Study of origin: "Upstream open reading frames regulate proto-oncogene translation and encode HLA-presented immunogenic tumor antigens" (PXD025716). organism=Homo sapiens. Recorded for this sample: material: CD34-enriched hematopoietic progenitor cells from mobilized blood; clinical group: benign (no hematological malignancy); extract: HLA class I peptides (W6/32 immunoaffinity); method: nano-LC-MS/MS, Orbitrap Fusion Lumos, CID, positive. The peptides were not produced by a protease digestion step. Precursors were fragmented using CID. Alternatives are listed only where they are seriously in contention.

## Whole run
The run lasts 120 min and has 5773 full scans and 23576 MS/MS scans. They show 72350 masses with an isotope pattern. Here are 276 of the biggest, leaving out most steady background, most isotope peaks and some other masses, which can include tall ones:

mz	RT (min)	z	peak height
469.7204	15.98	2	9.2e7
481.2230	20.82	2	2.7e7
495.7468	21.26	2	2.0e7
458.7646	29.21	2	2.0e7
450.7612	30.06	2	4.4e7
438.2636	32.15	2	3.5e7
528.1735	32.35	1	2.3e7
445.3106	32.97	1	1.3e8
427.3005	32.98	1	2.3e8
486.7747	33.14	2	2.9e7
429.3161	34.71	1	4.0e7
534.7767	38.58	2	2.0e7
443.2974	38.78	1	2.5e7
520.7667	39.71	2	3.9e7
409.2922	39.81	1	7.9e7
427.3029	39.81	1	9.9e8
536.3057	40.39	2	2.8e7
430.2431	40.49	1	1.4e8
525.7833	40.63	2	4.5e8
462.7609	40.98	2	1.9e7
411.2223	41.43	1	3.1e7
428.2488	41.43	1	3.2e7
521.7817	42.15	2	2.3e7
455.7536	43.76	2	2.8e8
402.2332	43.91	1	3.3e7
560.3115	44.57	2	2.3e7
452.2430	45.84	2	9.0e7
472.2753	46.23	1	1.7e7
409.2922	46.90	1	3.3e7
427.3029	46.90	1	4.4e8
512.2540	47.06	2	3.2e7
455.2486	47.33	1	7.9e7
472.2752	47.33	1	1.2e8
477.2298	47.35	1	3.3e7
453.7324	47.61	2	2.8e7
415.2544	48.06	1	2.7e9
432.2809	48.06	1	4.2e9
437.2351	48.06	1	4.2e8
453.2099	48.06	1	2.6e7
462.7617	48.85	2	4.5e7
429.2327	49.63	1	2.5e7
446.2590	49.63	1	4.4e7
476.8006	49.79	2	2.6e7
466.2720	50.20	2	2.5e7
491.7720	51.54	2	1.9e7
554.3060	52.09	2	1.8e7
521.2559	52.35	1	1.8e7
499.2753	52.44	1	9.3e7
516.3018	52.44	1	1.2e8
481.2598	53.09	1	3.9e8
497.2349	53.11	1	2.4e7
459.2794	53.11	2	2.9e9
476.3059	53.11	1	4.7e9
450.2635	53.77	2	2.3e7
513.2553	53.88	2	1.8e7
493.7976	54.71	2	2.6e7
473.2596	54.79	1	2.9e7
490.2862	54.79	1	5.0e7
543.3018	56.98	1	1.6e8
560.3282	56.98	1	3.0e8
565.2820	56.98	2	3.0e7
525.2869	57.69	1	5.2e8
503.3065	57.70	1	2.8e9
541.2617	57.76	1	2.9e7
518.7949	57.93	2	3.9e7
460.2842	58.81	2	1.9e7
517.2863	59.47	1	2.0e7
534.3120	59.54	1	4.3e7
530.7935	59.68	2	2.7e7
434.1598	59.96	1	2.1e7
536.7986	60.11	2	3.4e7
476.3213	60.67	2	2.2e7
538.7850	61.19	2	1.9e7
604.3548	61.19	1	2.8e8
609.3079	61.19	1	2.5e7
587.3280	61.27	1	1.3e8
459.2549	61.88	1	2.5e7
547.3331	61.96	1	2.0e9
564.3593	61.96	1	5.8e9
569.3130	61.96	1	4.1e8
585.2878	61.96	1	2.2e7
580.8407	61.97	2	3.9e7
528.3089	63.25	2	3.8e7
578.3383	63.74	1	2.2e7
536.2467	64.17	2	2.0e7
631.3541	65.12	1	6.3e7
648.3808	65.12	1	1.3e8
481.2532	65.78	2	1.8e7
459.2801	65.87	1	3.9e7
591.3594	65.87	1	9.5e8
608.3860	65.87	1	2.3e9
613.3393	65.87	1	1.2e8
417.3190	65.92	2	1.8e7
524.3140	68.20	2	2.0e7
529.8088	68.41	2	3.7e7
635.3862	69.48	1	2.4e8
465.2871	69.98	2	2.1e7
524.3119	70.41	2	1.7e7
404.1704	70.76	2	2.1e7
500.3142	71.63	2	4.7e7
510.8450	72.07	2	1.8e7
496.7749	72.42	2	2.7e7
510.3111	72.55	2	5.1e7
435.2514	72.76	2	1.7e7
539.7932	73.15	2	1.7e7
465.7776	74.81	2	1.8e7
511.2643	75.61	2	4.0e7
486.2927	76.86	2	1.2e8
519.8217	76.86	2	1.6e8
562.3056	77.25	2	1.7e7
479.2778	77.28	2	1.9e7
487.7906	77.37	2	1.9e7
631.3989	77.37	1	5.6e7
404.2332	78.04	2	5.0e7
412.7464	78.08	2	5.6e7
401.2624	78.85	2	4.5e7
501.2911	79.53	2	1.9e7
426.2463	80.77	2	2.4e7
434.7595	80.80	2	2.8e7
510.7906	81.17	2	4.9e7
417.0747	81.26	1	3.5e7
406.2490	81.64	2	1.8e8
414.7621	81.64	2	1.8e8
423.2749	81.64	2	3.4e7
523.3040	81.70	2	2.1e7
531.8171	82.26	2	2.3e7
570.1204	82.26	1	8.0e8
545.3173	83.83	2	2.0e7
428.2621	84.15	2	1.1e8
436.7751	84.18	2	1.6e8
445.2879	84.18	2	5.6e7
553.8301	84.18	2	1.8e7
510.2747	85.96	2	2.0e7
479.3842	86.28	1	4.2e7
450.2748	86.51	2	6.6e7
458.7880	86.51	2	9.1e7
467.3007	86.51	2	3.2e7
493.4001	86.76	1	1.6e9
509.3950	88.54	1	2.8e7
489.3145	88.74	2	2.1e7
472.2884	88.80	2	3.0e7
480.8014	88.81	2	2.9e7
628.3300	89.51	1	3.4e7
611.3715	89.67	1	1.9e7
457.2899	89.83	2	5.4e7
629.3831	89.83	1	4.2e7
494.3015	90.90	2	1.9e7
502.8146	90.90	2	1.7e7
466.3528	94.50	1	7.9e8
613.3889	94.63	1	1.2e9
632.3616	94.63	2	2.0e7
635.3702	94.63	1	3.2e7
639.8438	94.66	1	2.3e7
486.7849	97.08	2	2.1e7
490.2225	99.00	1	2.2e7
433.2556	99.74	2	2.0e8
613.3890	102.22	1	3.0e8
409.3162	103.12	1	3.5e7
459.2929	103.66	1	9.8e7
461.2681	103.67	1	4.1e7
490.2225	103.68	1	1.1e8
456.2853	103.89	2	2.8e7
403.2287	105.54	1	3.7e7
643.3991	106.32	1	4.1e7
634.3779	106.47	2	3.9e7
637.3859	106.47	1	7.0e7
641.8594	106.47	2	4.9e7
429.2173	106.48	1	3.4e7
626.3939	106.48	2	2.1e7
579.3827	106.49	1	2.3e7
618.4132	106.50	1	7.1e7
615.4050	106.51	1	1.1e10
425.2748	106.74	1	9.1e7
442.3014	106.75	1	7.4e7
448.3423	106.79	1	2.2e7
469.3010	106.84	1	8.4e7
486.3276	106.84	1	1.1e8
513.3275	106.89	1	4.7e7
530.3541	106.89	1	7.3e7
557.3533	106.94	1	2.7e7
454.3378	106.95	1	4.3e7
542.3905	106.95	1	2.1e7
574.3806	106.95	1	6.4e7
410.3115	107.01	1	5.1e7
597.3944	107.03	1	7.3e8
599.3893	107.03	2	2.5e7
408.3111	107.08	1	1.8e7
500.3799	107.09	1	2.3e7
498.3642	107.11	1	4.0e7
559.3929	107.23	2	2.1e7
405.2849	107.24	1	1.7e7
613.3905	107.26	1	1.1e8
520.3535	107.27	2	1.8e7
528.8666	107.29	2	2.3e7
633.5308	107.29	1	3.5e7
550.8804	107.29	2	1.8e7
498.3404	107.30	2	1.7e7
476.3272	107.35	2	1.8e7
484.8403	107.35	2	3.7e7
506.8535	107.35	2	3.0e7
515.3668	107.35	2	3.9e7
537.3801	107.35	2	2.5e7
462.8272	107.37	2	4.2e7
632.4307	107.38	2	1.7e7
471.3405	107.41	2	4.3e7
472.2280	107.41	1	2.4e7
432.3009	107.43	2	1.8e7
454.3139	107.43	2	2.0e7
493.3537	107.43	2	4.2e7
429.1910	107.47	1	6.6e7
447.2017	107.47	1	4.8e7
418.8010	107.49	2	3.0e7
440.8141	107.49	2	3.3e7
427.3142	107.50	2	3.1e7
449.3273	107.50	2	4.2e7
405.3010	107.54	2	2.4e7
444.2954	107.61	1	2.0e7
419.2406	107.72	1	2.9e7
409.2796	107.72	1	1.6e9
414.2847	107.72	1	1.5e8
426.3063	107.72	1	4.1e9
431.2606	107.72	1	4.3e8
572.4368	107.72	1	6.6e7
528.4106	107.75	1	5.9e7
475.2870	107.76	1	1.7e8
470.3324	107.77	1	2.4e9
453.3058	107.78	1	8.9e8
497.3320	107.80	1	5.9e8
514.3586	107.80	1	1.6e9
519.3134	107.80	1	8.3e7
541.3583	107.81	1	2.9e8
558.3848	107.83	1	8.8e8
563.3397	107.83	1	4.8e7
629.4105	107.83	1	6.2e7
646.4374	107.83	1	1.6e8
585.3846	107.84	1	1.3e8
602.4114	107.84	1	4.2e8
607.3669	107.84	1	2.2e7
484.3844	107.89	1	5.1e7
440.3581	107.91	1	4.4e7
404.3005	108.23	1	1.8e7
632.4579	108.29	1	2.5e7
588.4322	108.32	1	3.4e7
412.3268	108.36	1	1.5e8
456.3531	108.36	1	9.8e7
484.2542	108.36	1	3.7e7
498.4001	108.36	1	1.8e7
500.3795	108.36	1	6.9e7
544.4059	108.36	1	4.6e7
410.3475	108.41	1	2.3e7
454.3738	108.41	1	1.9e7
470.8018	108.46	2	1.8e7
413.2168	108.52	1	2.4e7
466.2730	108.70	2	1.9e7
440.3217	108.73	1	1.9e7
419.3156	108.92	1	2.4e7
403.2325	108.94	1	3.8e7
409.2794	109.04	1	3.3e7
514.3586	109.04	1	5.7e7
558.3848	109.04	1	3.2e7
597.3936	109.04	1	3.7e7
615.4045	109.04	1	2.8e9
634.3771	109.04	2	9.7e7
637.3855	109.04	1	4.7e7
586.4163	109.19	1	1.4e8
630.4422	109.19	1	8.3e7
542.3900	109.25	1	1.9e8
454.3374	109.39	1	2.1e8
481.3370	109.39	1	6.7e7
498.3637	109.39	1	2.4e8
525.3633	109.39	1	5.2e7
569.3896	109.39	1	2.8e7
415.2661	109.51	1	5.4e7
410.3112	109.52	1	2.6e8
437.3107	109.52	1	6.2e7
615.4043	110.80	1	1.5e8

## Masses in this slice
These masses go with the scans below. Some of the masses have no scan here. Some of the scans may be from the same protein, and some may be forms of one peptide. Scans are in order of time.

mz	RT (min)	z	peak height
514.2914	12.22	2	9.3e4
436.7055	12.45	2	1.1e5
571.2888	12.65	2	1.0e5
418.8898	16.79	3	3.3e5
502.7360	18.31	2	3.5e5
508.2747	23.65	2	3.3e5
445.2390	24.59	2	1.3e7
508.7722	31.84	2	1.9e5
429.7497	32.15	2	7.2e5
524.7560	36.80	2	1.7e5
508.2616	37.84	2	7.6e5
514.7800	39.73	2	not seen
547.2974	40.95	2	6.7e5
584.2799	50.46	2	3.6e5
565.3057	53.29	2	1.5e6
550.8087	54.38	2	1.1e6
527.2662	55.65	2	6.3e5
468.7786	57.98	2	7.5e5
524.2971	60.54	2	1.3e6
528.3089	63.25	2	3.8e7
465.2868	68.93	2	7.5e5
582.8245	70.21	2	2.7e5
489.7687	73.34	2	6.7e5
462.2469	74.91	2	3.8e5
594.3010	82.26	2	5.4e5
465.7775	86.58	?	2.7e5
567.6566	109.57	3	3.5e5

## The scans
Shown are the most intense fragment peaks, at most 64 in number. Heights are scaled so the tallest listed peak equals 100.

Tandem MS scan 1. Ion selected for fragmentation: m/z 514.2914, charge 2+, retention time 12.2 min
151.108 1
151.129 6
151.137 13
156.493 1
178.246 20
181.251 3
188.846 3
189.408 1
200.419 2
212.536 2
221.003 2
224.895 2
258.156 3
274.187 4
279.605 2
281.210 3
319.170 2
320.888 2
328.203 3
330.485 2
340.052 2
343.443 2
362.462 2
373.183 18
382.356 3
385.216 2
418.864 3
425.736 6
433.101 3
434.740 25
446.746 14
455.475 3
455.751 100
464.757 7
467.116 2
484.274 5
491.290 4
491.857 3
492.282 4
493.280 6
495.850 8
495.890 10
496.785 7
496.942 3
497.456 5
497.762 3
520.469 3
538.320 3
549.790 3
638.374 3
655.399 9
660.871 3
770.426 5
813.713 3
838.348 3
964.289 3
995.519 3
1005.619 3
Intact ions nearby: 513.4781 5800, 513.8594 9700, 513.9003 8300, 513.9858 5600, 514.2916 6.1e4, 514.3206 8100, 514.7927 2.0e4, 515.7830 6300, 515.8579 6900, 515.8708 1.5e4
Top hit: TRDQPRRV 75%
Protein: Sentrin-specific protease 2 (SENP2, Q9HC62), if the peptide is right
Marked peaks:
m/z 274.187: y2
m/z 655.399: y5
m/z 328.203: y5++
m/z 770.426: y6
m/z 258.156: b2
m/z 373.183: b3
m/z 455.751: b7++
m/z 638.374: y5-NH3
m/z 446.746: b7-H2O++
m/z 538.320: internal-QPRR

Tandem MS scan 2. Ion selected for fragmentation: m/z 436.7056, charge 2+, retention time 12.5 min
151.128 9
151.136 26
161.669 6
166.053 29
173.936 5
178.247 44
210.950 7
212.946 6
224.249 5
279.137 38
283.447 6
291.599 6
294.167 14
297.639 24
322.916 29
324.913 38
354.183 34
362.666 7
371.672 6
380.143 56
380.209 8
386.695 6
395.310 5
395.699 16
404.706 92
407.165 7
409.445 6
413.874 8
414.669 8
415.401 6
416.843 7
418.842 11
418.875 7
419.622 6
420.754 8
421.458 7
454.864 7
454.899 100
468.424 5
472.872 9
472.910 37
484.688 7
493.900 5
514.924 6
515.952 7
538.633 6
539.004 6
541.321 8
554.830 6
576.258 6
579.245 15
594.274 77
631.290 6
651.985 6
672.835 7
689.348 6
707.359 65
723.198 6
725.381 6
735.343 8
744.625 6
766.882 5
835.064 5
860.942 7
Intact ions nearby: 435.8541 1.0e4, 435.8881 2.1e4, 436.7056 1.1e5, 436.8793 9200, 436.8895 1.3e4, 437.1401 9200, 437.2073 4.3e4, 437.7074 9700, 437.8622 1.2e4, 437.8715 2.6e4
Top hit: HRAGGDLM(+15.99) 99%
Protein: Diacylglycerol kinase zeta (DGKZ, Q13574)
Marked peaks:
m/z 166.053: y1
m/z 279.137: y2
m/z 579.245: y6
m/z 735.343: y7
m/z 294.167: b2
m/z 594.274: b6
m/z 297.639: b6++
m/z 707.359: b7
m/z 354.183: b7++
m/z 576.258: b6-H2O
m/z 689.348: b7-H2O
m/z 404.706: precursor-CH4SO++

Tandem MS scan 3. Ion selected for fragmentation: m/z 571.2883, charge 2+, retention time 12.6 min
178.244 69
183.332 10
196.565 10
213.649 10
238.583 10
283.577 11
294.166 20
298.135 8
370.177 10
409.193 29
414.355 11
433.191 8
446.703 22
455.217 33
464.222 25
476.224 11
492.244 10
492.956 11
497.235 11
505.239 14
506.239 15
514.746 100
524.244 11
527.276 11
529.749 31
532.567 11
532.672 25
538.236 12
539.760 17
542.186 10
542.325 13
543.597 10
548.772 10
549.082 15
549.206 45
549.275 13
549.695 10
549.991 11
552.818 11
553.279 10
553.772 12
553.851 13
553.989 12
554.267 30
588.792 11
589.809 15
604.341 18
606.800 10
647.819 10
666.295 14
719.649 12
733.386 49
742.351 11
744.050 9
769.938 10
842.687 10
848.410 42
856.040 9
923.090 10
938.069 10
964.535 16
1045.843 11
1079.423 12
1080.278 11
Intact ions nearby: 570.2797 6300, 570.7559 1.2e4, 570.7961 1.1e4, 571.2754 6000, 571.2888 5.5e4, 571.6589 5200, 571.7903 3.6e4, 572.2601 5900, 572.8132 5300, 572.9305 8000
Top hit: HRDEQSRTL 99%
Protein: Diacylglycerol kinase zeta (DGKZ, Q13574)
Marked peaks:
m/z 604.341: y5
m/z 733.386: y6
m/z 848.410: y7
m/z 294.166: b2
m/z 409.193: b3
m/z 538.236: b4
m/z 666.295: b5
m/z 455.217: b7++
m/z 446.703: b7-NH3++

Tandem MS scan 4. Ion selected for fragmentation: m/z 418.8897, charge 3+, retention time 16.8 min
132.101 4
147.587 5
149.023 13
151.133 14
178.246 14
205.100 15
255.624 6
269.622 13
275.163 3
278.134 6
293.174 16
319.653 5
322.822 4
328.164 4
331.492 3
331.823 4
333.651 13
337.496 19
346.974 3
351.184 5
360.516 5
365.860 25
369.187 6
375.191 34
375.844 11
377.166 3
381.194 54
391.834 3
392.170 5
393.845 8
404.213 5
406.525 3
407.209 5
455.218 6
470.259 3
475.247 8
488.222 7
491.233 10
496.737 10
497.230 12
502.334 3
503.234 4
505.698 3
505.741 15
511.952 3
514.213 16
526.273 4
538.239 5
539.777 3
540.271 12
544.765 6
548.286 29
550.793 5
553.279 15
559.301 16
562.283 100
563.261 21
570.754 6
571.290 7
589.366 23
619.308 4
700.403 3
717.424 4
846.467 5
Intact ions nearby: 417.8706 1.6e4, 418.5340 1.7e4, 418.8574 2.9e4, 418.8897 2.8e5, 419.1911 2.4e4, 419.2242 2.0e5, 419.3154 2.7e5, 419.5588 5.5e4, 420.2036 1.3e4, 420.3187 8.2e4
Relative to scan 3, this peptide measures about 113.09 Da heavier. Recurring here: that scan's b4 and b7++. Shifted by that mass: that scan's y5 to 717.424 (y6 here), y6 to 846.467 (y7 here).
Top hit: HRDEQSRTLL 99%
Protein: Diacylglycerol kinase zeta (DGKZ, Q13574)
Marked peaks:
m/z 132.101: y1
m/z 502.334: y4
m/z 589.366: y5
m/z 717.424: y6
m/z 846.467: y7
m/z 559.301: y9++
m/z 147.587: b2++
m/z 205.100: b3++
m/z 538.239: b4
m/z 269.622: b4++
m/z 333.651: b5++
m/z 377.166: b6++
m/z 455.218: b7++
m/z 505.741: b8++
m/z 562.283: b9++
m/z 700.403: y6-NH3
m/z 550.793: y9-NH3++
m/z 392.170: b3-NH3
m/z 496.737: b8-H2O++
m/z 497.230: b8-NH3++
m/z 553.279: b9-H2O++
m/z 381.194: a3

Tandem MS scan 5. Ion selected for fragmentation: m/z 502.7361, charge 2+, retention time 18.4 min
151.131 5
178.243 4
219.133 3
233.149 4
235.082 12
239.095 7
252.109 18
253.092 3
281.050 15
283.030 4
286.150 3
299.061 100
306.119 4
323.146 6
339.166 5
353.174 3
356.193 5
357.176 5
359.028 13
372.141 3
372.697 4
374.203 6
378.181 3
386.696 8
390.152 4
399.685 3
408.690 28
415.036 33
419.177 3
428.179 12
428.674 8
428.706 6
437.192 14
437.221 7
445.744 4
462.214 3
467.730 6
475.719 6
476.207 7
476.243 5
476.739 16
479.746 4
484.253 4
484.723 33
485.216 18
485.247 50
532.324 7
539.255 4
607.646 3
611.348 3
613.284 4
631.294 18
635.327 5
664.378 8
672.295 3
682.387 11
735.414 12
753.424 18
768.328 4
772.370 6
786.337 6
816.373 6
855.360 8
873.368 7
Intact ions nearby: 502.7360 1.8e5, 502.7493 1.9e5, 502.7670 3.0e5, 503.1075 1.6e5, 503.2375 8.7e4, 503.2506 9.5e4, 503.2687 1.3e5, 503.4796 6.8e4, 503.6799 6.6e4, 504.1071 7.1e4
Top hit: ERSPSDNSL 90%
Protein: Trafficking protein particle complex subunit 10 (TRAPPC10, P48553)
Marked peaks:
m/z 219.133: y2
m/z 286.150: b2
m/z 672.295: b6
m/z 786.337: b7
m/z 873.368: b8
m/z 437.192: b8++
m/z 539.255: b5-H2O
m/z 768.328: b7-H2O
m/z 855.360: b8-H2O
m/z 428.179: b8-H2O++
m/z 428.674: b8-NH3++

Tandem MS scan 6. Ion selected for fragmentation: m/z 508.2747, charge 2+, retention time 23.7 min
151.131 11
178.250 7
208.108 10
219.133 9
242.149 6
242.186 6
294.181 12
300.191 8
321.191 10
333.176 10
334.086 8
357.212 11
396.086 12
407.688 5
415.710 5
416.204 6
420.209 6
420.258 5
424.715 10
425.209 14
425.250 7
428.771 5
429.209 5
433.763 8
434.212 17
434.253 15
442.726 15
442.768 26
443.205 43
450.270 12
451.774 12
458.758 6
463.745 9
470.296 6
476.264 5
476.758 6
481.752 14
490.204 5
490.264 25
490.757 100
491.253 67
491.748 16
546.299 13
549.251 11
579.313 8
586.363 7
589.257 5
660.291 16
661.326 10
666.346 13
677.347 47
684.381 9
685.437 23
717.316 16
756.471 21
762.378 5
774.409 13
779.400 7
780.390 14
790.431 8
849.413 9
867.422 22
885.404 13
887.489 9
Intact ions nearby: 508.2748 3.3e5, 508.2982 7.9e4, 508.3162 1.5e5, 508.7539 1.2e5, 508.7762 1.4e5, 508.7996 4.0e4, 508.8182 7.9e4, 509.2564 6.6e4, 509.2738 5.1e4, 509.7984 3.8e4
Top hit: QPIKESNSL 99%
Protein: Ubiquitin carboxyl-terminal hydrolase 24 (USP24, Q9UPU5)
Marked peaks:
m/z 219.133: y2
m/z 333.176: y3
m/z 420.209: y4
m/z 549.251: y5
m/z 677.347: y6
m/z 790.431: y7
m/z 887.489: y8
m/z 442.726: b8++
m/z 208.108: b2-H2O
m/z 321.191: b3-H2O
m/z 450.270: b4-NH3
m/z 579.313: b5-NH3
m/z 666.346: b6-NH3
m/z 779.400: b7-H2O
m/z 780.390: b7-NH3
m/z 867.422: b8-NH3
m/z 434.212: b8-NH3++

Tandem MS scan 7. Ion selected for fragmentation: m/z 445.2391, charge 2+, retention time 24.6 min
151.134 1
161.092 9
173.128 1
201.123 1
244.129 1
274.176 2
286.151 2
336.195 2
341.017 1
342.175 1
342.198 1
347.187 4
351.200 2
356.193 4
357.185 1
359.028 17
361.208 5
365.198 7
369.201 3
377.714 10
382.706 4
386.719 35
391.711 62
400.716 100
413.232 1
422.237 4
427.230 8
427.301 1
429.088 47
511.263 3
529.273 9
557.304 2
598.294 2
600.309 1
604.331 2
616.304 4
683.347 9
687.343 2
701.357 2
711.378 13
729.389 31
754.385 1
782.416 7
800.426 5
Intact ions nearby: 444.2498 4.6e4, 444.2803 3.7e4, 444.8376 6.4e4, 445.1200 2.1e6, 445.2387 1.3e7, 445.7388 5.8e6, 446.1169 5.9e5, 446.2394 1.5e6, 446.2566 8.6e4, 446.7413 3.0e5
Top hit: ERSGVSLAA 99%
Protein: Histone H1.3 (H1-3, P16402) (or a close relative)
Marked peaks:
m/z 161.092: y2
m/z 274.176: y3
m/z 361.208: y4
m/z 604.331: y7
m/z 286.151: b2
m/z 529.273: b5
m/z 616.304: b6
m/z 729.389: b7
m/z 365.198: b7++
m/z 800.426: b8
m/z 400.716: b8++
m/z 511.263: b5-H2O
m/z 598.294: b6-H2O
m/z 711.378: b7-H2O
m/z 356.193: b7-H2O++
m/z 782.416: b8-H2O
m/z 391.711: b8-H2O++
m/z 173.128: internal-SL-CO
m/z 201.123: internal-SL
m/z 244.129: internal-SGV

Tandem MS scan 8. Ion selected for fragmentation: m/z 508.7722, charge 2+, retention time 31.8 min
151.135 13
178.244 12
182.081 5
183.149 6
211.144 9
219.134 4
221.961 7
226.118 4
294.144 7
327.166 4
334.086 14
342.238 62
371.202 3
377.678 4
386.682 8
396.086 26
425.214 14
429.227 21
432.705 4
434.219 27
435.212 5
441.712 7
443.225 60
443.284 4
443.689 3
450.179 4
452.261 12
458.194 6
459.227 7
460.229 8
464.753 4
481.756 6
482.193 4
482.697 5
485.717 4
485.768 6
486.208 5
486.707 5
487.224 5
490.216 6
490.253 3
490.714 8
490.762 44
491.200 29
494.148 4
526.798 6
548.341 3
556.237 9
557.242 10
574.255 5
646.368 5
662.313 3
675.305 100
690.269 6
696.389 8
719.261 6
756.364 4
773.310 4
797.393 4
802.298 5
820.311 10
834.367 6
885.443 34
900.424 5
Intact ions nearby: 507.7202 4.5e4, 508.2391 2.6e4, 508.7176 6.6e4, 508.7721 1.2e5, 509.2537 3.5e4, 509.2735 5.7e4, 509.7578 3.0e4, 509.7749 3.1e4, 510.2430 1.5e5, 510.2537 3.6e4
Top hit: SRDQSTPII 99%
Protein: Nuclear receptor subfamily 2 group C member 2 (NR2C2, P49116)
Marked peaks:
m/z 342.238: y3
m/z 443.284: y4
m/z 487.224: b4
m/z 574.255: b5
m/z 675.305: b6
m/z 386.682: b7++
m/z 885.443: b8
m/z 443.225: b8++
m/z 377.678: b7-H2O++
m/z 434.219: b8-H2O++
m/z 459.227: a4
m/z 183.149: internal-PI-CO
m/z 211.144: internal-PI

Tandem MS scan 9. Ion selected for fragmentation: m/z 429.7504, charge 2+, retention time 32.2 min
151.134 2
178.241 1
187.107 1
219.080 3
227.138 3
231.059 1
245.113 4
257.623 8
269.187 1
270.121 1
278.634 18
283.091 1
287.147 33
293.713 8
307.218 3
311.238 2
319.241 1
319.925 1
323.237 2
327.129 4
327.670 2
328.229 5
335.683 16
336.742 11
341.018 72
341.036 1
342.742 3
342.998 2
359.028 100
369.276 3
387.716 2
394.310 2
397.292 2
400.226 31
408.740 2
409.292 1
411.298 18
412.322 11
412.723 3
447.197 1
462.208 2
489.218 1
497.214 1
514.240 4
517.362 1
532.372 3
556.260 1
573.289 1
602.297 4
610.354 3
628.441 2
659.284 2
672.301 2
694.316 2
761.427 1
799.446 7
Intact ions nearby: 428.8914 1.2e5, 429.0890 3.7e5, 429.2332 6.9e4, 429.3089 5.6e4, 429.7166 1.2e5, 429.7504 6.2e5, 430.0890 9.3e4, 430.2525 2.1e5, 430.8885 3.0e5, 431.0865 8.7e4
Top hit: unknown

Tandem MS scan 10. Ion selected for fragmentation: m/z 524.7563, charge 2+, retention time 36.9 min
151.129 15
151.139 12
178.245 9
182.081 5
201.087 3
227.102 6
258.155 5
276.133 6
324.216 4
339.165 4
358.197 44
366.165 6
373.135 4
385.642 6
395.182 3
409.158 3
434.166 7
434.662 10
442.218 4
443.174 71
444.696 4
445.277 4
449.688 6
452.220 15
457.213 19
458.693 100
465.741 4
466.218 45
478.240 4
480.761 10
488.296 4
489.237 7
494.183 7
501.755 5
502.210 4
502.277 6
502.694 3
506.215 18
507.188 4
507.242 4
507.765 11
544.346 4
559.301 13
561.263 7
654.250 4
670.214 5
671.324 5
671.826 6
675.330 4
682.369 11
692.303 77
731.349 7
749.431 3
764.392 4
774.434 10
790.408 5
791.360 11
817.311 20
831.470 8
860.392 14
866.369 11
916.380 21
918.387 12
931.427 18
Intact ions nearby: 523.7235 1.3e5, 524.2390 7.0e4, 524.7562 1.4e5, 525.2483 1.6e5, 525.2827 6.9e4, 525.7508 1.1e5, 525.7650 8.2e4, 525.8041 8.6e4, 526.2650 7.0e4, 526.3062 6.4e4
Top hit: TRMGIGDEAV 99%
Protein: Melanoma-associated antigen D1 (MAGED1, Q9Y5V3)
Marked peaks:
m/z 791.360: y8
m/z 258.155: b2
m/z 559.301: b5
m/z 731.349: b7
m/z 860.392: b8
m/z 931.427: b9
m/z 466.218: b9++
m/z 457.213: b9-H2O++
Likely interfering peptide: FQTEVGKQL [z=2] - b2 276.133, y4 445.277, y5 544.346, y7 774.434, b7 790.408

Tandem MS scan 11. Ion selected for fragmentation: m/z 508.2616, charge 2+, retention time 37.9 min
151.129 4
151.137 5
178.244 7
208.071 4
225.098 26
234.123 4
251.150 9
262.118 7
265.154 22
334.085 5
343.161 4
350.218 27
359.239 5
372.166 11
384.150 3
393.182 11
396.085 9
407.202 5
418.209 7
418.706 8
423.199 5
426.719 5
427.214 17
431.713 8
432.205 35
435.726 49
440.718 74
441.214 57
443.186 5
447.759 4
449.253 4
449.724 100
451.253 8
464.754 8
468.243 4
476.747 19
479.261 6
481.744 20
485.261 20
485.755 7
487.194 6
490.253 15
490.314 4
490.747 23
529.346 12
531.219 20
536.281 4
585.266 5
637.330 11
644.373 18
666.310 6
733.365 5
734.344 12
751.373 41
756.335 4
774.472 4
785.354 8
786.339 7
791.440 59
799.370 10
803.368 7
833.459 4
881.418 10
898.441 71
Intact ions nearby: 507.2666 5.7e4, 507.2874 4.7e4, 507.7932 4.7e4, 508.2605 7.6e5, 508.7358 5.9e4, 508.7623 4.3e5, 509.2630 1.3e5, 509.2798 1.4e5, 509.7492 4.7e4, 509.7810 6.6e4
Top hit: VLHEGTNFV 99%
Protein: Scaffold protein ILK (ILK, Q13418)
Marked peaks:
m/z 265.154: y2
m/z 666.310: y6
m/z 803.368: y7
m/z 350.218: b3
m/z 479.261: b4
m/z 536.281: b5
m/z 637.330: b6
m/z 751.373: b7
m/z 898.441: b8
m/z 449.724: b8++
m/z 785.354: y7-H2O
m/z 786.339: y7-NH3
m/z 393.182: y7-H2O++
m/z 733.365: b7-H2O
m/z 734.344: b7-NH3
m/z 881.418: b8-NH3
m/z 440.718: b8-H2O++
m/z 441.214: b8-NH3++
m/z 234.123: internal-NF-CO
m/z 251.150: internal-LH
m/z 262.118: internal-NF

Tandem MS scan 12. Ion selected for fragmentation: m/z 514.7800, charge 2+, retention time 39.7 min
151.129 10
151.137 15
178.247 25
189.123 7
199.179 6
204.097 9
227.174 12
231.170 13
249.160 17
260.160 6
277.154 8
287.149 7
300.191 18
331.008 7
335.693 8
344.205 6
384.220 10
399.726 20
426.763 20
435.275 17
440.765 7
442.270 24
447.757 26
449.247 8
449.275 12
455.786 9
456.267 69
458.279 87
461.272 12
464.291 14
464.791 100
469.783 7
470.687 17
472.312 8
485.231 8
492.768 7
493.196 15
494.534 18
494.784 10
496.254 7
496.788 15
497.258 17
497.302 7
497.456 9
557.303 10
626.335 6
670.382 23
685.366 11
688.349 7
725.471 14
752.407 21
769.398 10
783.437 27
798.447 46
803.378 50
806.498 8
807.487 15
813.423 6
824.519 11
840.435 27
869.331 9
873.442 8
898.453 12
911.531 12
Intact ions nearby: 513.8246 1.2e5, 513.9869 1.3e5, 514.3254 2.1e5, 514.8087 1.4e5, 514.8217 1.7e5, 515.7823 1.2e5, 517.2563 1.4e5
Top hit: YLQQHVAGL 90%
Protein: TSC22 domain family protein 2 (TSC22D2, O75157)
Marked peaks:
m/z 189.123: y2
m/z 260.160: y3
m/z 752.407: y7
m/z 277.154: b2
m/z 769.398: b6
m/z 840.435: b7
m/z 249.160: a2

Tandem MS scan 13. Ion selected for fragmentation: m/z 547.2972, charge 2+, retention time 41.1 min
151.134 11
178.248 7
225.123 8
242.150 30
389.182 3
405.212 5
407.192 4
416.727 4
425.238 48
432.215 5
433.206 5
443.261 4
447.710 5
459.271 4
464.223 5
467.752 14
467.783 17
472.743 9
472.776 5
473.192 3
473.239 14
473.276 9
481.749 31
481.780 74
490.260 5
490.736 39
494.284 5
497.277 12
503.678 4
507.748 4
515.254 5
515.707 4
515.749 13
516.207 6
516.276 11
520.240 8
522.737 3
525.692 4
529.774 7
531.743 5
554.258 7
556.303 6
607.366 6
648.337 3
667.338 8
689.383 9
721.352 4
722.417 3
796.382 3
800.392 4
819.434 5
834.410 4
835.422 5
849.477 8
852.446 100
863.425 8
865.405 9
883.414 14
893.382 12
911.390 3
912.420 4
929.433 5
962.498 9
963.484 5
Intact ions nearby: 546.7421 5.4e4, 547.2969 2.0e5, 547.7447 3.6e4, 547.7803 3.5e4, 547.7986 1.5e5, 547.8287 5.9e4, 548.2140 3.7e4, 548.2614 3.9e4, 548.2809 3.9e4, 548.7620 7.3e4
Top hit: IQYDKTNVL 99%
Protein: Tripartite motif-containing protein 5 (TRIM5, Q9C035)
Marked peaks:
m/z 689.383: y6
m/z 852.446: y7
m/z 242.150: b2
m/z 405.212: b3
m/z 520.240: b4
m/z 648.337: b5
m/z 863.425: b7
m/z 432.215: b7++
m/z 962.498: b8
m/z 481.749: b8++
m/z 835.422: y7-NH3
m/z 963.484: y8-NH3
m/z 225.123: b2-NH3
m/z 472.743: b8-H2O++
m/z 473.239: b8-NH3++
m/z 407.192: internal-YDK
m/z 443.261: internal-KTNV
Likely interfering peptide: LPSELERSY [z=2] - y4 554.258, y5 667.338, y6 796.382, y7 883.414

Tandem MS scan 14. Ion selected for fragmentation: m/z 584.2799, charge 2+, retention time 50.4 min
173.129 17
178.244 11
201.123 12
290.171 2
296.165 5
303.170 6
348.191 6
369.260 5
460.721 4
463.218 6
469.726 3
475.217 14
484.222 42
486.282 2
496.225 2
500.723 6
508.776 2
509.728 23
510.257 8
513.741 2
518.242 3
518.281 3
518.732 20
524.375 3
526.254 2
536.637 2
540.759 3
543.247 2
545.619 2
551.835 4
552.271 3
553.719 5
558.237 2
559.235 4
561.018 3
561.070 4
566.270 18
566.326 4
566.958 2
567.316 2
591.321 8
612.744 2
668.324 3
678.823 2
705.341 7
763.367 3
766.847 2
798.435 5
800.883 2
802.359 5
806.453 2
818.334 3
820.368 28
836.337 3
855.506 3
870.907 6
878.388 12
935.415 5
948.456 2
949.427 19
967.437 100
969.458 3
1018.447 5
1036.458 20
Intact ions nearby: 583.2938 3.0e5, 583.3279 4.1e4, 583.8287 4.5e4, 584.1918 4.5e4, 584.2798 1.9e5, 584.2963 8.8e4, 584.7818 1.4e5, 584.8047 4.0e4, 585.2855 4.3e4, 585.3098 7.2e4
Top hit: SLFDKDGDGTI 99%
Protein: Calmodulin-1 (CALM1, P0DP23)
Marked peaks:
m/z 290.171: y3
m/z 705.341: y7
m/z 820.368: y8
m/z 967.437: y9
m/z 484.222: y9++
m/z 540.759: y10++
m/z 201.123: b2
m/z 348.191: b3
m/z 463.218: b4
m/z 763.367: b7
m/z 878.388: b8
m/z 935.415: b9
m/z 1036.458: b10
m/z 518.732: b10++
m/z 559.235: y6-H2O
m/z 802.359: y8-H2O
m/z 949.427: y9-H2O
m/z 475.217: y9-H2O++
m/z 1018.447: b10-H2O
m/z 509.728: b10-H2O++
m/z 173.129: a2

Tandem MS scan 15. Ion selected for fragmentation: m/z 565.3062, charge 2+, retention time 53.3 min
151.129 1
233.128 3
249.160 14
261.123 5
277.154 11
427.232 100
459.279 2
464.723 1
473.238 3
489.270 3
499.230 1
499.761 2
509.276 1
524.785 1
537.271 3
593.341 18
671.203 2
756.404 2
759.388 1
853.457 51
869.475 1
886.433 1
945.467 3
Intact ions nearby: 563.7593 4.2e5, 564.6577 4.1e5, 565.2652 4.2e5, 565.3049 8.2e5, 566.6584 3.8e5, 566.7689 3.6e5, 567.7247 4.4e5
Top hit: YLPYPIHQV 90%
Protein: Dual specificity protein kinase CLK2 (CLK2, P49760)
Marked peaks:
m/z 593.341: y5
m/z 756.404: y6
m/z 853.457: y7
m/z 427.232: y7++
m/z 277.154: b2
m/z 537.271: b4
m/z 249.160: a2
m/z 509.276: a4
m/z 233.128: internal-PY-CO
m/z 261.123: internal-PY

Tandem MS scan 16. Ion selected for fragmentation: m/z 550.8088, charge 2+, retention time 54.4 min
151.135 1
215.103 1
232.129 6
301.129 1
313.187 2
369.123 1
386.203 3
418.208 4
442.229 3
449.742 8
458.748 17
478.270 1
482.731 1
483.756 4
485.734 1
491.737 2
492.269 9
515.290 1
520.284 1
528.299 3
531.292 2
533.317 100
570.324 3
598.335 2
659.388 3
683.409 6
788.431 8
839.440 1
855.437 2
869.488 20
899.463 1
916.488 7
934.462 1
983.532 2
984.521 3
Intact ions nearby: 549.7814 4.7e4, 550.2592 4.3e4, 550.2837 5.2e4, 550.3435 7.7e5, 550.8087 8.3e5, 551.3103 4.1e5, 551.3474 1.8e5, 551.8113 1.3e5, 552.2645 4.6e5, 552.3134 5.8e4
Top hit: ALQEKLWNV 99%
Protein: Integrator complex subunit 4 (INTS4, Q96HW7)
Marked peaks:
m/z 232.129: y2
m/z 418.208: y3
m/z 531.292: y4
m/z 659.388: y5
m/z 788.431: y6
m/z 916.488: y7
m/z 458.748: y7++
m/z 515.290: y8++
m/z 313.187: b3
m/z 442.229: b4
m/z 570.324: b5
m/z 683.409: b6
m/z 869.488: b7
m/z 983.532: b8
m/z 492.269: b8++
m/z 215.103: y2-NH3
m/z 386.203: y6-NH3++
m/z 899.463: y7-NH3
m/z 449.742: y7-H2O++
m/z 483.756: b8-NH3++
m/z 301.129: internal-WN

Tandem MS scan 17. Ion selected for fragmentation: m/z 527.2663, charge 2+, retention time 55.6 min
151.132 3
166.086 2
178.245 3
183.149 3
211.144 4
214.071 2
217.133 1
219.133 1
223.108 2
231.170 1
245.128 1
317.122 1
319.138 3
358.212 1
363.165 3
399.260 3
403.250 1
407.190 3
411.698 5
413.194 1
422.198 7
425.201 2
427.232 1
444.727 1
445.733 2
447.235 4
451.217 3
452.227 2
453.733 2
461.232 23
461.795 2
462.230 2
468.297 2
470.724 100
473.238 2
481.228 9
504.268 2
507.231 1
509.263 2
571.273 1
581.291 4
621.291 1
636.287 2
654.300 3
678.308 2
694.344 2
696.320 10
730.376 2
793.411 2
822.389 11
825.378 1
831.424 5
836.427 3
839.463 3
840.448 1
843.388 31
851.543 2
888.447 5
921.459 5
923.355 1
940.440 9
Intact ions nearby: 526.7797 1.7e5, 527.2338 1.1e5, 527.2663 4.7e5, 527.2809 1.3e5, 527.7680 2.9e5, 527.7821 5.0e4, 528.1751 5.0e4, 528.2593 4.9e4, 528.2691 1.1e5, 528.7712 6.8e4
Top hit: LPFDKETGF 99%
Protein: SRA stem-loop-interacting RNA-binding protein, mitochondrial (SLIRP, Q9GZT3)
Marked peaks:
m/z 166.086: y1
m/z 223.108: y2
m/z 581.291: y5
m/z 696.320: y6
m/z 843.388: y7
m/z 422.198: y7++
m/z 940.440: y8
m/z 470.724: y8++
m/z 211.144: b2
m/z 358.212: b3
m/z 473.238: b4
m/z 730.376: b6
m/z 831.424: b7
m/z 888.447: b8
m/z 444.727: b8++
m/z 678.308: y6-H2O
m/z 825.378: y7-H2O
m/z 413.194: y7-H2O++
m/z 183.149: a2
m/z 217.133: internal-PF-CO
m/z 245.128: internal-PF

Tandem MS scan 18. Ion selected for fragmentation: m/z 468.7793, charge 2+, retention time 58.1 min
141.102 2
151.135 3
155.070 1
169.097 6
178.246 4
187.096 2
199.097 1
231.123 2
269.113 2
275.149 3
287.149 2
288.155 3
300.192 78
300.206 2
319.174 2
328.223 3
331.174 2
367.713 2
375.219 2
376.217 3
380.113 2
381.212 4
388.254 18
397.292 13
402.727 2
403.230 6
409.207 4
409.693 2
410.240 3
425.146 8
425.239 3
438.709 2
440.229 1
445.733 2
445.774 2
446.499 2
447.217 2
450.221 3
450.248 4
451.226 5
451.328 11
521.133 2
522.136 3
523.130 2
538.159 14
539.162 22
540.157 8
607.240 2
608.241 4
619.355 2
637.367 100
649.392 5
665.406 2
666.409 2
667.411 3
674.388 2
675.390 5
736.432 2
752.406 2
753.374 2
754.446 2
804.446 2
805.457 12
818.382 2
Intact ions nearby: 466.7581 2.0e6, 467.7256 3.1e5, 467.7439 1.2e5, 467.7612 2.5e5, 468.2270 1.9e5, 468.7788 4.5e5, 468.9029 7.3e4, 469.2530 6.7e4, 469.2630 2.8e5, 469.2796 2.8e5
Top hit: SLSHLVPAL 98%
Protein: Integrator complex subunit 4 (INTS4, Q96HW7)
Marked peaks:
m/z 300.192: y3
m/z 736.432: y7
m/z 288.155: b3
m/z 637.367: b6
m/z 367.713: b7++
m/z 805.457: b8
m/z 403.230: b8++
m/z 619.355: b6-H2O
m/z 141.102: internal-PA-CO
m/z 169.097: internal-PA

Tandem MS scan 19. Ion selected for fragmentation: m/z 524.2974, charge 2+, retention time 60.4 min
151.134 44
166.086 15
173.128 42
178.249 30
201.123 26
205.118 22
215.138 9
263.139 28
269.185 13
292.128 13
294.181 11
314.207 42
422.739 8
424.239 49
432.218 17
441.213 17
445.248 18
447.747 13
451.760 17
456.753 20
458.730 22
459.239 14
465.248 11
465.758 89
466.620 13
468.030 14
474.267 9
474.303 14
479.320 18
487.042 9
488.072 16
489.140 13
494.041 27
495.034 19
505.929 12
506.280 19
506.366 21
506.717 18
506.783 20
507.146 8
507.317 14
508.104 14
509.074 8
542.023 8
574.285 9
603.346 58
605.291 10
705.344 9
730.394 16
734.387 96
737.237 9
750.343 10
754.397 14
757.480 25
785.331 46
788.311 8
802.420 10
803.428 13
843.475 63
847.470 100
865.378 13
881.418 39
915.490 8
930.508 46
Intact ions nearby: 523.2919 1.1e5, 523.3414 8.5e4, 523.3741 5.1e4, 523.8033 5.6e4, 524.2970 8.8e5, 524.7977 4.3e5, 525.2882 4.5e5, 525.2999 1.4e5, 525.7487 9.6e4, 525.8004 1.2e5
Top hit: SLLMERLSV 99%
Protein: Tubulin alpha-1B chain (TUBA1B, P68363) (or a close relative)
Marked peaks:
m/z 205.118: y2
m/z 474.303: y4
m/z 603.346: y5
m/z 734.387: y6
m/z 847.470: y7
m/z 424.239: y7++
m/z 201.123: b2
m/z 314.207: b3
m/z 445.248: b4
m/z 574.285: b5
m/z 730.394: b6
m/z 843.475: b7
m/z 930.508: b8
m/z 465.758: b8++
m/z 456.753: b8-H2O++
m/z 173.128: a2

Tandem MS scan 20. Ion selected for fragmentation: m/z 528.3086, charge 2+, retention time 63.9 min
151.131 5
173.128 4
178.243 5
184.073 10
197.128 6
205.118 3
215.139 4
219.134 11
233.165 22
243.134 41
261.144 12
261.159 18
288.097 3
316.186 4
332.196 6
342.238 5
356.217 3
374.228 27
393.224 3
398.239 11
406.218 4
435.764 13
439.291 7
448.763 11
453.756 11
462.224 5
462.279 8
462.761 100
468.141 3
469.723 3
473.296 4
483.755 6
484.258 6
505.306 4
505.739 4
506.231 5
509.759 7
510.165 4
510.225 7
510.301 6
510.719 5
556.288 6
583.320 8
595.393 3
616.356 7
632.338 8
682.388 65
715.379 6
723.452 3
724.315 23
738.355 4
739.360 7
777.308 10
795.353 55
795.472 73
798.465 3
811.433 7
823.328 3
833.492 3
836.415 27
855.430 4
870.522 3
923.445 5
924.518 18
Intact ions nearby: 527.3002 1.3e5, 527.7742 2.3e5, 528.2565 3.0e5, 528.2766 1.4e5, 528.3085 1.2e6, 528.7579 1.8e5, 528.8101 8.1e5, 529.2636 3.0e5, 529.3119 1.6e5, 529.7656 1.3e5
Top hit: TRDPLVIEL 99%
Protein: Peptidyl-prolyl cis-trans isomerase FKBP11 (FKBP11, Q9NYL4)
Marked peaks:
m/z 261.144: y2
m/z 374.228: y3
m/z 473.296: y4
m/z 798.465: y7
m/z 583.320: b5
m/z 682.388: b6
m/z 795.472: b7
m/z 398.239: b7++
m/z 924.518: b8
m/z 462.761: b8++
m/z 243.134: y2-H2O
m/z 356.217: y3-H2O
m/z 453.756: b8-H2O++

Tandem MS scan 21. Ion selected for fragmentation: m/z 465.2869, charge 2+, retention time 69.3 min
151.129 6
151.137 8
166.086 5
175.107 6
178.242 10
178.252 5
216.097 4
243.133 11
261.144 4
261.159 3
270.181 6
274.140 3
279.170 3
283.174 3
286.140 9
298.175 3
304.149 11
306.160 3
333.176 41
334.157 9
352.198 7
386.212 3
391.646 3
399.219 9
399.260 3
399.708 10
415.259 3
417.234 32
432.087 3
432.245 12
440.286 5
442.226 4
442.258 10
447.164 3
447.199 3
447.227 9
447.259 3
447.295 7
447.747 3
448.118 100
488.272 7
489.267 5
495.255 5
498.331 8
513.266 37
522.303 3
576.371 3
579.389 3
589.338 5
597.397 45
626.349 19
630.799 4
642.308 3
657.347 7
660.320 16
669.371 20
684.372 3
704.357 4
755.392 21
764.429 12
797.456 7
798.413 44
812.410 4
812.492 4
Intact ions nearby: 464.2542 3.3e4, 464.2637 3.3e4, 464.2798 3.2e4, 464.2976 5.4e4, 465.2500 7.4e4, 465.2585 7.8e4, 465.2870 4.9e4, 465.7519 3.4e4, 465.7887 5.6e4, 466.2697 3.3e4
Top hit: ALLTVVSQV 70%
Protein: Transient receptor potential cation channel subfamily V member 2 (TRPV2, Q9Y5S1), if the peptide is right
Marked peaks:
m/z 333.176: y3
m/z 432.245: y4
m/z 399.260: b4
m/z 498.331: b5
m/z 597.397: b6
m/z 812.492: b8
m/z 579.389: b6-H2O

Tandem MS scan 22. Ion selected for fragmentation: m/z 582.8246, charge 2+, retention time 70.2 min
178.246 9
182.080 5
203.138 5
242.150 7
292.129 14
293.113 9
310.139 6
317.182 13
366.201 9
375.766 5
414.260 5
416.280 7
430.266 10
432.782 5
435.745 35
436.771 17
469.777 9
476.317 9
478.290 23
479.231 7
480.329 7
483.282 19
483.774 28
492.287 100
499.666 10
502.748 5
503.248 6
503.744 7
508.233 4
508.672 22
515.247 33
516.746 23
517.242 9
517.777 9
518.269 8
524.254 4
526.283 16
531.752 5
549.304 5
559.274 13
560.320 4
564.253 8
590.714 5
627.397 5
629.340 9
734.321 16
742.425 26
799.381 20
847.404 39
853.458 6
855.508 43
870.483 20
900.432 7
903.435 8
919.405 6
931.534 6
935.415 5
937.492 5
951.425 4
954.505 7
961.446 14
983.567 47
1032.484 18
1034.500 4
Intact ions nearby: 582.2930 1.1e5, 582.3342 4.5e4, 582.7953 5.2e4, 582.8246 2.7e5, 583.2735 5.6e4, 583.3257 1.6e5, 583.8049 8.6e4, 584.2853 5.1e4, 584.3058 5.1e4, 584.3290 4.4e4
Top hit: LPLRFDLQY 99%
Protein: Threonine--tRNA ligase, mitochondrial (TARS2, Q9BW92)
Marked peaks:
m/z 182.080: y1
m/z 310.139: y2
m/z 954.505: y7
m/z 526.283: y8++
m/z 480.329: b4
m/z 627.397: b5
m/z 742.425: b6
m/z 855.508: b7
m/z 983.567: b8
m/z 492.287: b8++
m/z 292.129: y2-H2O
m/z 293.113: y2-NH3
m/z 483.282: b8-H2O++
m/z 483.774: b8-NH3++
m/z 629.340: internal-PLRFD

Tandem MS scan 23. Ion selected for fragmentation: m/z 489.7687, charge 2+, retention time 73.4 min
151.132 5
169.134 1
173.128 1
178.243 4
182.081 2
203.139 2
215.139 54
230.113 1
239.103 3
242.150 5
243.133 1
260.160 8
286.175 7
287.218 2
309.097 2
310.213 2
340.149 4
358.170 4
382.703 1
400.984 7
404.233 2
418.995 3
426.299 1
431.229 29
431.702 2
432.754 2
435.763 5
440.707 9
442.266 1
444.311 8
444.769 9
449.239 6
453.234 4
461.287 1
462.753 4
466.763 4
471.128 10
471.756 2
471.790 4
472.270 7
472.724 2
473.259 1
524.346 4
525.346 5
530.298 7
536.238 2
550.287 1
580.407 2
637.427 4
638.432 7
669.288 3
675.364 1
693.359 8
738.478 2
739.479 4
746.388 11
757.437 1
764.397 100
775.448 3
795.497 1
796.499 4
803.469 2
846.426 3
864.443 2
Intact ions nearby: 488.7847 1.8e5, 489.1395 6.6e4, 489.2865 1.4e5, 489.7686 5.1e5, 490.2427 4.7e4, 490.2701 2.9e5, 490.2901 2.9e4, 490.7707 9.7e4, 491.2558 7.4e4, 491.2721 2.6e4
Top hit: FPLATYAPV 99%
Protein: Tubulin alpha-1B chain (TUBA1B, P68363) (or a close relative)
Marked peaks:
m/z 215.139: y2
m/z 286.175: y3
m/z 449.239: y4
m/z 550.287: y5
m/z 530.298: b5
m/z 693.359: b6
m/z 764.397: b7
m/z 431.229: y4-H2O
m/z 746.388: b7-H2O

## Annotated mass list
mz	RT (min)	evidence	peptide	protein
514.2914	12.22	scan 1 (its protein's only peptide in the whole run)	TRDQPRRV (uncertain)	SENP2, if the peptide is right (rests on one peptide)
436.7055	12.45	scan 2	HRAGGDLM(+15.99)	DGKZ
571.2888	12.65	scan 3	HRDEQSRTL	DGKZ
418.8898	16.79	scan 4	HRDEQSRTLL	DGKZ
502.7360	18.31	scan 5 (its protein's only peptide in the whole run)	ERSPSDNSL	TRAPPC10 (rests on one peptide)
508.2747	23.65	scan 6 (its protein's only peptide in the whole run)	QPIKESNSL	USP24 (rests on one peptide)
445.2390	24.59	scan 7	ERSGVSLAA	H1-3 (or a close relative)
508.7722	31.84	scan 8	SRDQSTPII	NR2C2
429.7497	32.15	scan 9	unlabelled	-
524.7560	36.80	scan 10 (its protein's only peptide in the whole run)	TRMGIGDEAV	MAGED1 (rests on one peptide)
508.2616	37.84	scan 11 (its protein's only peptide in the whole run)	VLHEGTNFV	ILK (rests on one peptide)
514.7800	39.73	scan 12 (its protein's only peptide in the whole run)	YLQQHVAGL	TSC22D2 (rests on one peptide)
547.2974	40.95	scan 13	IQYDKTNVL	TRIM5
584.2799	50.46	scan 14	SLFDKDGDGTI	CALM1
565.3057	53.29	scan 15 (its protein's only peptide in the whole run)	YLPYPIHQV	CLK2 (rests on one peptide)
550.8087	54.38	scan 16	ALQEKLWNV	INTS4
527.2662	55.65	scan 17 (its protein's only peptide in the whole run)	LPFDKETGF	SLIRP (rests on one peptide)
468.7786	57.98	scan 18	SLSHLVPAL	INTS4
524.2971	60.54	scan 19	SLLMERLSV	TUBA1B (or a close relative)
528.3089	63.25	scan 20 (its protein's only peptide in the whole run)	TRDPLVIEL	FKBP11 (rests on one peptide)
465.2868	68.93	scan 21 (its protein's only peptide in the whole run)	ALLTVVSQV (uncertain)	TRPV2, if the peptide is right (rests on one peptide)
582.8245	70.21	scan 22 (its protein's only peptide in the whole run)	LPLRFDLQY	TARS2 (rests on one peptide)
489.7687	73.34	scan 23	FPLATYAPV	TUBA1B (or a close relative)
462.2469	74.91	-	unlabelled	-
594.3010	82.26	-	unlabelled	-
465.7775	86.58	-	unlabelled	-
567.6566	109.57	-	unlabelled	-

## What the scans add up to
- Scans 2, 3 and 4: 3 peptides of Diacylglycerol kinase zeta (DGKZ, Q13574). These scans cover residues 810-827 of its 928 residues.
- Scans 16 and 18: 2 peptides of Integrator complex subunit 4 (INTS4, Q96HW7). These scans cover residues 579-587 and 673-681 of its 963 residues.
- Scans 19 and 23: 2 peptides of Tubulin alpha-1B chain (TUBA1B, P68363). These scans cover residues 151-159 and 267-275 of its 451 residues. Each could also come from a close relative.